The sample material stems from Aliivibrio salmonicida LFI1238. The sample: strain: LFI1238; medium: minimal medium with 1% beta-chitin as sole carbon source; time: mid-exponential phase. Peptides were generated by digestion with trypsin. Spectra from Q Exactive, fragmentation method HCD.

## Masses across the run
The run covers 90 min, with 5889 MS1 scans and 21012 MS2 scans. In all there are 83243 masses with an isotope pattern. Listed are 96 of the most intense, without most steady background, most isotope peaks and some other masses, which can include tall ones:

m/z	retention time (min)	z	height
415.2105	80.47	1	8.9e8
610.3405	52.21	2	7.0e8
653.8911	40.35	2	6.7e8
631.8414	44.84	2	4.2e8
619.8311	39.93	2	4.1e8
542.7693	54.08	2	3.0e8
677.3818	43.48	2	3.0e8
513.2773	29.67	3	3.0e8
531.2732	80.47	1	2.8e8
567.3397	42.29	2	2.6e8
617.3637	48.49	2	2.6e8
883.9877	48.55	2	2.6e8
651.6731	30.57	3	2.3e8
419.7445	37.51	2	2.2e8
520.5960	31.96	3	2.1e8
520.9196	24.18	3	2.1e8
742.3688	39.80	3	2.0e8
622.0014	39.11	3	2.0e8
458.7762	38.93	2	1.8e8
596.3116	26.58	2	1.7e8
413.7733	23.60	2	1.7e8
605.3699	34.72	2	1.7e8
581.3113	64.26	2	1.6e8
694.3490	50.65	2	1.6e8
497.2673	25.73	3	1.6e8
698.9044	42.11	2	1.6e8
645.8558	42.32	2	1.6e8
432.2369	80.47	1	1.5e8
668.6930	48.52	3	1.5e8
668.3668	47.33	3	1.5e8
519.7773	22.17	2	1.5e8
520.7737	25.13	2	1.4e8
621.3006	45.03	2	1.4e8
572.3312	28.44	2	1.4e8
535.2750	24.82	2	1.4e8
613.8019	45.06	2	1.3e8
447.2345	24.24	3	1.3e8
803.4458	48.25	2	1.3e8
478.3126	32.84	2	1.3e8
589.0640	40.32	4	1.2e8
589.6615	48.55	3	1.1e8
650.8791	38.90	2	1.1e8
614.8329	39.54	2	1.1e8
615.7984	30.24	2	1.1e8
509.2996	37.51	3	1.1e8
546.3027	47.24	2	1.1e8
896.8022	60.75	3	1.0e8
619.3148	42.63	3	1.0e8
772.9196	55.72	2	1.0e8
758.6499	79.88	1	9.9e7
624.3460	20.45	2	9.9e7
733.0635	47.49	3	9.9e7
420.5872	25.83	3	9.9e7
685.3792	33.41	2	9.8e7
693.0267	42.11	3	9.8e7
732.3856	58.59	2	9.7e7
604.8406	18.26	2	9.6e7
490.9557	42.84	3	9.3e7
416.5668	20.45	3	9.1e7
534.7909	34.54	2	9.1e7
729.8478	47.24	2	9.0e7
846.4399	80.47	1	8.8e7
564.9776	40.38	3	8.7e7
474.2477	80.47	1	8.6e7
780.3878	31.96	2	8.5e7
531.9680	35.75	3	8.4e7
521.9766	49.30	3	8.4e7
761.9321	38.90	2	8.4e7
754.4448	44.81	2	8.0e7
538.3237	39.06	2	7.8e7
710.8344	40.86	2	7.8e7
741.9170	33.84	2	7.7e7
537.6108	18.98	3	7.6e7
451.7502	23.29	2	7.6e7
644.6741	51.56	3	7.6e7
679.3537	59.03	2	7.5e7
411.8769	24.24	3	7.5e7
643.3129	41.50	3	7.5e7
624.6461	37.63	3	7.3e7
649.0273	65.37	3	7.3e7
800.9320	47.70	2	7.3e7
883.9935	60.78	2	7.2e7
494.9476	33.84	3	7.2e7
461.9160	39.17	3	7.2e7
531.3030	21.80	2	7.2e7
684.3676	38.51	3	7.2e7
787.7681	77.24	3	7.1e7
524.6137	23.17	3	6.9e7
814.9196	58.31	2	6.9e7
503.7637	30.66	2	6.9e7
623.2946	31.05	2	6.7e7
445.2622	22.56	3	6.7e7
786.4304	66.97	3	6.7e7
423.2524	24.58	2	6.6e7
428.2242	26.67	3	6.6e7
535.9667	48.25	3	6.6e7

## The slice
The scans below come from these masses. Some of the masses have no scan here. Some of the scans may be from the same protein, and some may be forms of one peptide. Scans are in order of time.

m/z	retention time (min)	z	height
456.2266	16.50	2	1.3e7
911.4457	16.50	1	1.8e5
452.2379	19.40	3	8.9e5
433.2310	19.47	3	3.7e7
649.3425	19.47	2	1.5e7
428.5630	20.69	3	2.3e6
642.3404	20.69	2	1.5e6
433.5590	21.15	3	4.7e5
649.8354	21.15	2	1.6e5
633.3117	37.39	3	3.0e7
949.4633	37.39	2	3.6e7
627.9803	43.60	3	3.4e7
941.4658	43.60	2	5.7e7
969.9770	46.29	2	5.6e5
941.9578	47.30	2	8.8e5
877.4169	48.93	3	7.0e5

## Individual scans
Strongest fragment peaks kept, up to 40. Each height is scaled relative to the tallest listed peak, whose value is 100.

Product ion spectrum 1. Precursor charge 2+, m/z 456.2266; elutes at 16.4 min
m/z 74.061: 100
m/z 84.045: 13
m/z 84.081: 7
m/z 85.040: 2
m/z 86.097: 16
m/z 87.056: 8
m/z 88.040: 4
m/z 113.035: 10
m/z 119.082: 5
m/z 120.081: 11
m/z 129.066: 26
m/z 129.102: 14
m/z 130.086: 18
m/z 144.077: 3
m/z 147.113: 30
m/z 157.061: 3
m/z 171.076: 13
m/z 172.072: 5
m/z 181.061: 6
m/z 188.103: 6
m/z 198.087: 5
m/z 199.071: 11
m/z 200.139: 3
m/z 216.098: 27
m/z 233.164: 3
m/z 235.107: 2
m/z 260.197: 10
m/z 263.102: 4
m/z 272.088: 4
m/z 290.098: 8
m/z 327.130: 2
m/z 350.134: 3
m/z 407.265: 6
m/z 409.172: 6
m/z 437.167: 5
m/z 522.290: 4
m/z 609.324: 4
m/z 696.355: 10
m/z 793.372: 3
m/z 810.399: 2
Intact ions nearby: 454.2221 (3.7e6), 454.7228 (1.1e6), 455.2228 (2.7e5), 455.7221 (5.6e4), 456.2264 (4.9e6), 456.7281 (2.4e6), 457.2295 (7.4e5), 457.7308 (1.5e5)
Assigned peaks:
  147.113 y1 +K
  260.197 y2 +I
  407.265 y3 +F
  522.290 y4 +D
  609.324 y5 +S
  696.355 y6 +S
  810.399 y7 +N
  216.098 b2 +TN
  129.102 y1-H2O
  130.086 y1-NH3
  793.372 y7-NH3
  198.087 b2-H2O
  199.071 b2-NH3
  74.061 a1
  188.103 a2
  235.107 int. DF-CO
  263.102 int. DF
  272.088 int. SSD-H2O
  290.098 int. SSD
  350.134 int. SDF
  437.167 int. SSDF
  84.081 K-NH3 immonium
  86.097 L/I immonium
  87.056 N immonium
  88.040 D immonium
  120.081 F immonium
ID: TNSSDFIK, probability 0.99

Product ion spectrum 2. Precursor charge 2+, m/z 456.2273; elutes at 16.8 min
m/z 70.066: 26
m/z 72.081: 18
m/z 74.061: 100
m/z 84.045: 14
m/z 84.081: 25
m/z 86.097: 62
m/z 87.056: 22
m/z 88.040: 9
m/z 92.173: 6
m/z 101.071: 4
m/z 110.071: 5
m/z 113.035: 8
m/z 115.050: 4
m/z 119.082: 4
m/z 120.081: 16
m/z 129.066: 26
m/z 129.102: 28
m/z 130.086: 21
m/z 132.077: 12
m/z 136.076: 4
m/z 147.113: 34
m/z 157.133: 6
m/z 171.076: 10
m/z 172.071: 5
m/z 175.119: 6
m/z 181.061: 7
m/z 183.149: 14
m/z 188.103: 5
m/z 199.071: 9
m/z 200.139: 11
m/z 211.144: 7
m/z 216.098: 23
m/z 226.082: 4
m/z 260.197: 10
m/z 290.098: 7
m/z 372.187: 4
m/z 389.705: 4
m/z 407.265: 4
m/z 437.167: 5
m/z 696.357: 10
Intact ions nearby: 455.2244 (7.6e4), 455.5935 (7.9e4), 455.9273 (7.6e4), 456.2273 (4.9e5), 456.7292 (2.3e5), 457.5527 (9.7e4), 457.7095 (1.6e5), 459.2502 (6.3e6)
The same precursor as scan 1 and at about the same time. Recurring here: that scan's b2, y1, y2, y3 and y6.
Assigned peaks:
  147.113 y1 +K
  260.197 y2 +I
  407.265 y3 +F
  696.357 y6 +SSD
  216.098 b2 +TN
  129.102 y1-H2O
  130.086 y1-NH3
  199.071 b2-NH3
  74.061 a1
  188.103 a2
  290.098 int. SSD
  437.167 int. SSDF
  84.081 K-NH3 immonium
  86.097 L/I immonium
  87.056 N immonium
  88.040 D immonium
  120.081 F immonium
ID: TNSSDFIK, probability 0.99

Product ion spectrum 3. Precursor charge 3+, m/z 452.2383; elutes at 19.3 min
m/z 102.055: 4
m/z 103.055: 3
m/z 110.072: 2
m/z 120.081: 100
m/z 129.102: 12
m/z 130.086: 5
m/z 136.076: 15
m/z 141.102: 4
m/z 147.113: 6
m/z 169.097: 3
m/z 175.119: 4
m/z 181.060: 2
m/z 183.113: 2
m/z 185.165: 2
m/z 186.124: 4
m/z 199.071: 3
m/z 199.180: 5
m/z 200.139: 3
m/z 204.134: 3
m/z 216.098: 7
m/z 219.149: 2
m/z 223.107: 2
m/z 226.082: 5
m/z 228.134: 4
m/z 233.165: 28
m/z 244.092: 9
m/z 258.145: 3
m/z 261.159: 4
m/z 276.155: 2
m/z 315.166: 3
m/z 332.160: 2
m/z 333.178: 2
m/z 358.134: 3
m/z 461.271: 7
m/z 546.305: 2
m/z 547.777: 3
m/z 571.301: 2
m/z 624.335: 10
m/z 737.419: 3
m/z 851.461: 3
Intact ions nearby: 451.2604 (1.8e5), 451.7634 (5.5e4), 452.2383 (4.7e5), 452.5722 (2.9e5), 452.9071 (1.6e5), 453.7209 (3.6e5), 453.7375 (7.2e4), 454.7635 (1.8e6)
Assigned peaks:
  147.113 y1 +K
  276.155 y2 +E
  461.271 y3 +K(cam)
  624.335 y4 +Y
  737.419 y5 +L
  851.461 y6 +N
  547.777 y8²⁺ +NE
  261.159 b2 +FL
  129.102 y1-H2O
  130.086 y1-NH3
  258.145 y2-H2O
  233.165 a2
  200.139 int. LN-CO
  216.098 int. NE-CO
  226.082 int. NE-H2O
  228.134 int. LN
  244.092 int. NE
  315.166 int. K(cam)E
  358.134 int. NEN
  102.055 E immonium
  120.081 F immonium
  136.076 Y immonium
ID: FLNENLYK(cam)EK, probability 0.65 or FLNENLYKE(cam)K, probability 0.10
Too few site-determining ions to place the modification firmly.

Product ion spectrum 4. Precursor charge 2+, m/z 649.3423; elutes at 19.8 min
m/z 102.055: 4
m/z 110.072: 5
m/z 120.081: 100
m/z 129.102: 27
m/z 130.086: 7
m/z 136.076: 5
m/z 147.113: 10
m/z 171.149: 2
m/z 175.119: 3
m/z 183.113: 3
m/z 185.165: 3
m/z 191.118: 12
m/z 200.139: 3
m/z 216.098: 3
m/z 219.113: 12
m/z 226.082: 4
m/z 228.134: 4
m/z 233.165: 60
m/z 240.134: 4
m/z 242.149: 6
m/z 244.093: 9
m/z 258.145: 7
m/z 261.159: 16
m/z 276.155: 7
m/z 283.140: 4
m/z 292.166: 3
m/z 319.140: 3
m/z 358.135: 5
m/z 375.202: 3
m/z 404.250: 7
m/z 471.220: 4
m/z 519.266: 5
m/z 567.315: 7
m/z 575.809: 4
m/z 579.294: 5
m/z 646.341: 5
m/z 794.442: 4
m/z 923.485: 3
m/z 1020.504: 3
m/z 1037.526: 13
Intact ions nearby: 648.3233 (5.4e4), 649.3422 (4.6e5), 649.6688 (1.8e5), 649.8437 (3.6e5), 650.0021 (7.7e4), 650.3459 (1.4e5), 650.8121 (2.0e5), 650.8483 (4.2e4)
Assigned peaks:
  147.113 y1 +K
  276.155 y2 +E
  404.250 y3 +K
  567.315 y4 +Y
  794.442 y6 +NL
  923.485 y7 +E
  1037.526 y8 +N
  519.266 y8²⁺
  575.809 y9²⁺ +L
  261.159 b2 +FL
  375.202 b3 +N
  129.102 y1-H2O
  130.086 y1-NH3
  258.145 y2-H2O
  1020.504 y8-NH3
  233.165 a2
  200.139 int. LN-CO
  216.098 int. NE-CO
  226.082 int. NE-H2O
  228.134 int. LN
  244.093 int. NE
  292.166 int. YK
  358.135 int. NEN
  471.220 int. LNEN
  102.055 E immonium
  120.081 F immonium
  136.076 Y immonium
ID: FLNENLYKEK, probability 0.99

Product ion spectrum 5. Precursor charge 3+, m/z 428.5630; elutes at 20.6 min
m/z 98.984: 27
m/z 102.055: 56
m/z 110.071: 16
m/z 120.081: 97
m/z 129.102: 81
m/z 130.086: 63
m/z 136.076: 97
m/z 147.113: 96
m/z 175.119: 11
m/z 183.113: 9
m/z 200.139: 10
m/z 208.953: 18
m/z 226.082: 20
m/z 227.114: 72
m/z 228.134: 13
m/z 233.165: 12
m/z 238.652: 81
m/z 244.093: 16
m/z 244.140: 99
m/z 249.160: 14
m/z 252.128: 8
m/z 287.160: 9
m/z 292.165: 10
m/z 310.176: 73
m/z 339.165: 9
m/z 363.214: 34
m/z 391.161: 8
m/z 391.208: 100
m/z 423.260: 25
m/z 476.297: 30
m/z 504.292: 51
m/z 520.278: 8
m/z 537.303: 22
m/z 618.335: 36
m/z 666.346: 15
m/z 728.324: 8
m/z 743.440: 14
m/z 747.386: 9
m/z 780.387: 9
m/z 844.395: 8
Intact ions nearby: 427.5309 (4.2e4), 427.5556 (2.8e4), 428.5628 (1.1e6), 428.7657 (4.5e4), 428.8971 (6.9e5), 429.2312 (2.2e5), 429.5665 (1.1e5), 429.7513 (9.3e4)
Assigned peaks:
  147.113 y1 +K
  310.176 y2 +Y
  423.260 y3 +L
  537.303 y4 +N
  666.346 y5 +E
  780.387 y6 +N
  244.140 b2 +SR
  391.208 b3 +F
  504.292 b4 +L
  618.335 b5 +N
  129.102 y1-H2O
  130.086 y1-NH3
  292.165 y2-H2O
  520.278 y4-NH3
  227.114 b2-NH3
  844.395 b7-NH3
  363.214 a3
  476.297 a4
  200.139 int. LN-CO
  226.082 int. NE-H2O
  228.134 int. LN
  244.093 int. NE
  102.055 E immonium
  120.081 F immonium
  136.076 Y immonium
ID: SRFLNENLYK, probability 0.99

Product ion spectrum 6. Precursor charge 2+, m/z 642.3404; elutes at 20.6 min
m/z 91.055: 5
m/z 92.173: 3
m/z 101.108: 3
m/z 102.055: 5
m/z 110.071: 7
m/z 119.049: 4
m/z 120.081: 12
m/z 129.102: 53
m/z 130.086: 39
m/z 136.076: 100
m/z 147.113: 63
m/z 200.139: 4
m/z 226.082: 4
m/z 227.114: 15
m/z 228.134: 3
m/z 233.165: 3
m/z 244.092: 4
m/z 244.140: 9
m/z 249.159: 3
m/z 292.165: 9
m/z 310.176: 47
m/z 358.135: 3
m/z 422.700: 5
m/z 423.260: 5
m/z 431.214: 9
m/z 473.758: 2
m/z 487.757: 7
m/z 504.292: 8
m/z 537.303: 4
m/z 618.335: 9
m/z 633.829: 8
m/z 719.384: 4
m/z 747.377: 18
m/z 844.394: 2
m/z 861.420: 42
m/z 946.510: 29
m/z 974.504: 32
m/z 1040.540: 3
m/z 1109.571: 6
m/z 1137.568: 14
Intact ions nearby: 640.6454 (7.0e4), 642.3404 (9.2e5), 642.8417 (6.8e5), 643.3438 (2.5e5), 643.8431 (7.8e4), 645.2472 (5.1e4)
Same neutral mass as scan 5, at another charge and at about the same time. Shared peaks include scan 5's b2, b4, b5, y1, y2, y3 and y4.
Assigned peaks:
  147.113 y1 +K
  310.176 y2 +Y
  423.260 y3 +L
  537.303 y4 +N
  1040.540 y8
  244.140 b2 +SR
  504.292 b4 +FL
  618.335 b5 +N
  747.377 b6 +E
  861.420 b7 +N
  431.214 b7²⁺
  974.504 b8 +L
  487.757 b8²⁺
  1137.568 b9 +Y
  129.102 y1-H2O
  130.086 y1-NH3
  292.165 y2-H2O
  227.114 b2-NH3
  844.394 b7-NH3
  422.700 b7-NH3²⁺
  719.384 a6
  946.510 a8
  1109.571 a9
  633.829 p-NH3²⁺
  200.139 int. LN-CO
  226.082 int. NE-H2O
  228.134 int. LN
  244.092 int. NE
  358.135 int. NEN
  101.108 K immonium
  102.055 E immonium
  120.081 F immonium
  136.076 Y immonium
ID: SRFLNENLYK, probability 0.99

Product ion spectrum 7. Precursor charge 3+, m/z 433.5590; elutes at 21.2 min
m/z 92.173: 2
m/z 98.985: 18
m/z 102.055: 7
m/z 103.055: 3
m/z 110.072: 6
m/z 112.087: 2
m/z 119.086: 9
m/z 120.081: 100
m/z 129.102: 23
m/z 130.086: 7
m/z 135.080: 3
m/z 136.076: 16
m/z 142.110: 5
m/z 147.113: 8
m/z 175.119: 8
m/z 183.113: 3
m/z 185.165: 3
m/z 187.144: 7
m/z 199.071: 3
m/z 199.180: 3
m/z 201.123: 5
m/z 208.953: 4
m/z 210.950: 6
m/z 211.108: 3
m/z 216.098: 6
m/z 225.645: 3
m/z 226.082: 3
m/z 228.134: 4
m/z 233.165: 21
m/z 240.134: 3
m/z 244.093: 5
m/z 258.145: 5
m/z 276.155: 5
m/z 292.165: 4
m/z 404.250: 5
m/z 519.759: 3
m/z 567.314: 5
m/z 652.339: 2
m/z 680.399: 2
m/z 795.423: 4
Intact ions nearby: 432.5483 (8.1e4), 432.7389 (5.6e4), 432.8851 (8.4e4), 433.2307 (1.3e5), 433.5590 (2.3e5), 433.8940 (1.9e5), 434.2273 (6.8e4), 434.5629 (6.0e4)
Against scan 4, this peptide measures about 0.99 Da heavier. The peaks in common include scan 4's y1, y2, y3 and y4. Shifted by that mass, divided by the ion's charge: that scan's y6 to 795.423, y8²⁺ to 519.759.
Assigned peaks:
  147.113 y1 +K
  276.155 y2 +E
  404.250 y3 +K
  567.314 y4 +Y
  680.399 y5 +L
  795.423 y6 +N(deam)
  519.759 y8²⁺ +NE
  129.102 y1-H2O
  130.086 y1-NH3
  258.145 y2-H2O
  233.165 a2
  216.098 int. NE-CO
  226.082 int. NE-H2O
  228.134 int. LN
  244.093 int. NE
  292.165 int. YK
  102.055 E immonium
  120.081 F immonium
  136.076 Y immonium
ID: FLNEN(deam)LYKEK, probability 0.90 or FLN(deam)ENLYKEK, probability 0.05
Too few site-determining ions to place the modification firmly.

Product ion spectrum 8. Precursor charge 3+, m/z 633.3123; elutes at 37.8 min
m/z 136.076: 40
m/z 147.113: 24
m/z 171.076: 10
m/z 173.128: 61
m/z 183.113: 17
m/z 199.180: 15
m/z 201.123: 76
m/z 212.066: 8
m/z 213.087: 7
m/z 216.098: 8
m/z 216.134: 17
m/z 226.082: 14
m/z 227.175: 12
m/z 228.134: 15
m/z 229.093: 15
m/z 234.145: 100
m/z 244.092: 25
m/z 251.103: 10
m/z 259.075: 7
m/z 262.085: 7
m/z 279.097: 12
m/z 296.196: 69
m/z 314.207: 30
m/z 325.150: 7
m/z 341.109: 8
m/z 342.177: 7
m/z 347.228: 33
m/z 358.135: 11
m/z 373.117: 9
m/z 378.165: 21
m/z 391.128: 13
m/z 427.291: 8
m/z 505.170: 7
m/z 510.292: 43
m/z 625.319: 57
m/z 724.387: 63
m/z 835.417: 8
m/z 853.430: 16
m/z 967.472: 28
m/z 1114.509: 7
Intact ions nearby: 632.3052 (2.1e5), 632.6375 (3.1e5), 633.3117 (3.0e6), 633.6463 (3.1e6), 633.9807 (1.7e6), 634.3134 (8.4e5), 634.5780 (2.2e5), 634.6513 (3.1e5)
Assigned peaks:
  147.113 y1 +K
  234.145 y2 +S
  347.228 y3 +I
  510.292 y4 +Y
  625.319 y5 +D
  724.387 y6 +V
  853.430 y7 +E
  967.472 y8 +N
  1114.509 y9 +M(ox)
  201.123 b2 +IS
  314.207 b3 +I
  427.291 b4 +L
  216.134 y2-H2O
  835.417 y7-H2O
  183.113 b2-H2O
  296.196 b3-H2O
  173.128 a2
  199.180 int. IL-CO
  216.098 int. NE-CO
  226.082 int. NE-H2O
  227.175 int. IL
  228.134 int. LN
  229.093 int. NN
  244.092 int. NE
  251.103 int. DY-CO
  262.085 int. M(ox)N
  279.097 int. DY
  342.177 int. LNN
  358.135 int. NNE
  373.117 int. NEM(ox)-H2O
  378.165 int. VDY
  391.128 int. NEM(ox)
  505.170 int. NNEM(ox)
  136.076 Y immonium
ID: ISILNNEM(ox)NEVDYISK, probability 0.99

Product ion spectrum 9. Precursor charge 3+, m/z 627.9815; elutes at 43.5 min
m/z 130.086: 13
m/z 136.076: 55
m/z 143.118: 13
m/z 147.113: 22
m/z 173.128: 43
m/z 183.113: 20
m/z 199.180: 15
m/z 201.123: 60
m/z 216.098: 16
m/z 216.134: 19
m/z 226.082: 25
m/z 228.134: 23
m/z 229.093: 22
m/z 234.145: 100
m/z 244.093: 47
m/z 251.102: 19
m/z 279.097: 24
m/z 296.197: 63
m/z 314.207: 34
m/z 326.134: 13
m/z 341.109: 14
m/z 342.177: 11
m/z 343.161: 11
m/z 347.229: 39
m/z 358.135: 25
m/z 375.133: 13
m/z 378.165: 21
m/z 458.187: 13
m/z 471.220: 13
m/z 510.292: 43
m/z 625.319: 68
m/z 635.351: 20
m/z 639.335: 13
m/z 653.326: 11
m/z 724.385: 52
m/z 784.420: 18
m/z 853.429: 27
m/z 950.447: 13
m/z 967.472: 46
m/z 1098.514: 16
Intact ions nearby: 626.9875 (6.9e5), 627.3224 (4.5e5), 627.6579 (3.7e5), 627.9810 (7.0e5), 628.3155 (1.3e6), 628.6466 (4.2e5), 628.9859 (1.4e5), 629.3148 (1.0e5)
Against scan 8, this peptide measures about 15.99 Da lighter. The peaks in common include that scan's y1, y2, y3, y4, y5, y6, y7 and y8. Moved by the same mass: that scan's y9 to 1098.514.
Assigned peaks:
  147.113 y1 +K
  234.145 y2 +S
  347.229 y3 +I
  510.292 y4 +Y
  625.319 y5 +D
  724.385 y6 +V
  853.429 y7 +E
  967.472 y8 +N
  1098.514 y9 +M
  201.123 b2 +IS
  314.207 b3 +I
  784.420 b7
  130.086 y1-NH3
  216.134 y2-H2O
  950.447 y8-NH3
  183.113 b2-H2O
  296.197 b3-H2O
  173.128 a2
  216.098 int. NE-CO
  226.082 int. NE-H2O
  228.134 int. LN
  229.093 int. NN
  244.093 int. NE
  251.102 int. DY-CO
  279.097 int. DY
  342.177 int. LNN
  343.161 int. NEV
  358.135 int. NNE
  375.133 int. NEM
  378.165 int. VDY
  458.187 int. NEVD
  471.220 int. LNNE
  136.076 Y immonium
ID: ISILNNEMNEVDYISK, probability 0.99

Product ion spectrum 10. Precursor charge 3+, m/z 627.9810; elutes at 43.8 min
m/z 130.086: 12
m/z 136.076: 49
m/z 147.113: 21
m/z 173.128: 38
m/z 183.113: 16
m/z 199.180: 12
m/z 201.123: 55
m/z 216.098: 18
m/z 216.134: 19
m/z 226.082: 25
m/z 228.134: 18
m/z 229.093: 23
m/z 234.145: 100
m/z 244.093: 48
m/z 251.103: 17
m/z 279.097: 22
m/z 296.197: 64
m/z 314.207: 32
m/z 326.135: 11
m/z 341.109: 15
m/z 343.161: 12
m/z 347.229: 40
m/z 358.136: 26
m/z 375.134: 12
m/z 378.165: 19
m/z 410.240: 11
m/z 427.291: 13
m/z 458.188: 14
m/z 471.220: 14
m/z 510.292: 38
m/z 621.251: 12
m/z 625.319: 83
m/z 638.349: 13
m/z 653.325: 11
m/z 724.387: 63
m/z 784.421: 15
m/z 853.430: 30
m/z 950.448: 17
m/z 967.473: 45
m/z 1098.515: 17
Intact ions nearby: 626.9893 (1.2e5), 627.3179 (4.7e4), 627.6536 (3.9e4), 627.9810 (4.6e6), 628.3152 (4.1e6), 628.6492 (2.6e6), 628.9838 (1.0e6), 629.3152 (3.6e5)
Same precursor as scan 9 and at about the same time. Recurring here: that scan's y2, y3, y4, y5, y6, y7, y8 and y9.
Assigned peaks:
  147.113 y1 +K
  234.145 y2 +S
  347.229 y3 +I
  510.292 y4 +Y
  625.319 y5 +D
  724.387 y6 +V
  853.430 y7 +E
  967.473 y8 +N
  1098.515 y9 +M
  201.123 b2 +IS
  314.207 b3 +I
  427.291 b4 +L
  784.421 b7 +NNE
  130.086 y1-NH3
  216.134 y2-H2O
  950.448 y8-NH3
  183.113 b2-H2O
  296.197 b3-H2O
  638.349 b6-NH3
  173.128 a2
  216.098 int. NE-CO
  226.082 int. NE-H2O
  228.134 int. LN
  229.093 int. NN
  244.093 int. NE
  251.103 int. DY-CO
  279.097 int. DY
  343.161 int. NEV
  358.136 int. NNE
  375.134 int. NEM
  378.165 int. VDY
  458.188 int. NEVD
  471.220 int. LNNE
  136.076 Y immonium
ID: ISILNNEMNEVDYISK, probability 0.99

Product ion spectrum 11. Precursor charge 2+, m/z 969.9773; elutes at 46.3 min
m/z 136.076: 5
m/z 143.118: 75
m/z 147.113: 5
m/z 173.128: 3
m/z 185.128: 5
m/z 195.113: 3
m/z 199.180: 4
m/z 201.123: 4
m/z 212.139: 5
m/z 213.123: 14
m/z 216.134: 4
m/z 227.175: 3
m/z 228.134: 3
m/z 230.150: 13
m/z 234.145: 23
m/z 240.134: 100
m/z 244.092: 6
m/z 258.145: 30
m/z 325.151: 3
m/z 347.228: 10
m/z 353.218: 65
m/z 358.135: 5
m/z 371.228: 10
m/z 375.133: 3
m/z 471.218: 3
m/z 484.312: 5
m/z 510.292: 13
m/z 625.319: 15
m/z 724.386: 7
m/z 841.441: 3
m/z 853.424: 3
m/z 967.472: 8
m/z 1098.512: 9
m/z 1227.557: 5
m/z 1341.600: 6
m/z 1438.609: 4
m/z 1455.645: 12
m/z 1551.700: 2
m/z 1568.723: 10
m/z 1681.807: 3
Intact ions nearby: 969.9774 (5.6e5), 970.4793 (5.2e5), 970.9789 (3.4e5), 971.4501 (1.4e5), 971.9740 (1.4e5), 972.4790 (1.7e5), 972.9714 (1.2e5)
Compared with scan 9, the neutral mass is about 57.02 Da heavier. Shared peaks include scan 9's y2, y3, y4, y5, y6, y7, y8 and y9. Shifted by that mass: scan 9's b2 to 258.145, b3 to 371.228, b7 to 841.441.
Assigned peaks:
  147.113 y1 +K
  234.145 y2 +S
  347.228 y3 +I
  510.292 y4 +Y
  625.319 y5 +D
  724.386 y6 +V
  853.424 y7 +E
  967.472 y8 +N
  1098.512 y9 +M
  1227.557 y10 +E
  1341.600 y11 +N
  1455.645 y12 +N
  1568.723 y13 +L
  1681.807 y14 +I
  258.145 b2 +(cam)-IS
  371.228 b3 +I
  484.312 b4 +L
  841.441 b7 +NNE
  216.134 y2-H2O
  1438.609 y12-NH3
  1551.700 y13-NH3
  240.134 b2-H2O
  353.218 b3-H2O
  143.118 a1
  230.150 a2
  173.128 int. SI-CO
  199.180 int. IL-CO
  201.123 int. SI
  227.175 int. IL
  228.134 int. LN
  244.092 int. NE
  358.135 int. NNE
  375.133 int. NEM
  471.218 int. LNNE
  136.076 Y immonium
ID: (cam)-ISILNNEMNEVDYISK, probability 0.70

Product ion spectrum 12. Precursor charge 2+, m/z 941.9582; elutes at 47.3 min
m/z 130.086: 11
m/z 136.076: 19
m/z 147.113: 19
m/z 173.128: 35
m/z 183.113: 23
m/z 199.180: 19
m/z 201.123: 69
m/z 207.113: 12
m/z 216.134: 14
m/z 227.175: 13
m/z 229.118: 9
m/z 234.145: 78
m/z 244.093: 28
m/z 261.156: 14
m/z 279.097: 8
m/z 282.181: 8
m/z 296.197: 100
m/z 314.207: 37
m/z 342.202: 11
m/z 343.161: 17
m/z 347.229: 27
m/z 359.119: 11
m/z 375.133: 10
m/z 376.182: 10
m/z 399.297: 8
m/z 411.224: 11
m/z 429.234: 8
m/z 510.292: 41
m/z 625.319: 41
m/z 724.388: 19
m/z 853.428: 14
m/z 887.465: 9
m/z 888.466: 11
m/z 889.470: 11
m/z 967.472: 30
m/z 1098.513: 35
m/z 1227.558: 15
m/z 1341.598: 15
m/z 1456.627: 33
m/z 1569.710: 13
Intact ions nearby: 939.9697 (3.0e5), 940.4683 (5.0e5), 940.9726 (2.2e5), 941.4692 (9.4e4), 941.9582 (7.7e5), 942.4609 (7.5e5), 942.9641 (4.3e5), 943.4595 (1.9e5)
Compared with scan 9, this peptide measures about 0.98 Da heavier. Recurring here: that scan's y2, y3, y4, y5, y6, y7, y8 and y9.
Assigned peaks:
  147.113 y1 +K
  234.145 y2 +S
  347.229 y3 +I
  510.292 y4 +Y
  625.319 y5 +D
  724.388 y6 +V
  853.428 y7 +E
  967.472 y8 +N
  1098.513 y9 +M
  1227.558 y10 +E
  1341.598 y11 +N
  1456.627 y12 +N(deam)
  1569.710 y13 +L
  201.123 b2 +IS
  314.207 b3 +I
  130.086 y1-NH3
  216.134 y2-H2O
  183.113 b2-H2O
  296.197 b3-H2O
  173.128 a2
  199.180 int. IL-CO
  227.175 int. IL
  229.118 int. LN(deam)
  244.093 int. NE
  279.097 int. DY
  342.202 int. ILN(deam)
  343.161 int. LN(deam)N
  359.119 int. N(deam)NE
  375.133 int. NEM
  429.234 int. SILN(deam)
  136.076 Y immonium
ID: ISILN(deam)NEMNEVDYISK, probability 0.98

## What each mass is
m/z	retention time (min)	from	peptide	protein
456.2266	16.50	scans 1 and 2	TNSSDFIK	Exported protein, putative phage protein (B6EGM7)
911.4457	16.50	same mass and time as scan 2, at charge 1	TNSSDFIK	Exported protein, putative phage protein (B6EGM7)
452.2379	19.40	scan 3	FLNENLYK(cam)EK (uncertain)	Exported protein, putative phage protein (B6EGM7), if the peptide is right
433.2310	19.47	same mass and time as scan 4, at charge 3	FLNENLYKEK	Exported protein, putative phage protein (B6EGM7)
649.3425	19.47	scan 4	FLNENLYKEK	Exported protein, putative phage protein (B6EGM7)
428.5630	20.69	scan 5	SRFLNENLYK	Exported protein, putative phage protein (B6EGM7)
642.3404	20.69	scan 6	SRFLNENLYK	Exported protein, putative phage protein (B6EGM7)
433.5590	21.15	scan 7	FLNEN(deam)LYKEK (site uncertain)	Exported protein, putative phage protein (B6EGM7)
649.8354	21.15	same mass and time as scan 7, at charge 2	FLNEN(deam)LYKEK (site uncertain)	Exported protein, putative phage protein (B6EGM7)
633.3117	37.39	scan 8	ISILNNEM(ox)NEVDYISK	Exported protein, putative phage protein (B6EGM7)
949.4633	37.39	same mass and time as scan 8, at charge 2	ISILNNEM(ox)NEVDYISK	Exported protein, putative phage protein (B6EGM7)
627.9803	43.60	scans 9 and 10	ISILNNEMNEVDYISK	Exported protein, putative phage protein (B6EGM7)
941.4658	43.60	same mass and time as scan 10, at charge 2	ISILNNEMNEVDYISK	Exported protein, putative phage protein (B6EGM7)
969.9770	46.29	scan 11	(cam)-ISILNNEMNEVDYISK (uncertain)	Exported protein, putative phage protein (B6EGM7), if the peptide is right
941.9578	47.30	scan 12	ISILN(deam)NEMNEVDYISK	Exported protein, putative phage protein (B6EGM7)
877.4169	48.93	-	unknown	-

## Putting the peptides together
- Scans 1, 2, 4, 5, 6, 7, 8, 9, 10 and 12: 4 peptides of Exported protein, putative phage protein (VSAL_I1922, B6EGM7). These scans cover residues 263-278, 305-312 and 315-326 of its 741 residues. Scans 3 and 11 may belong here too.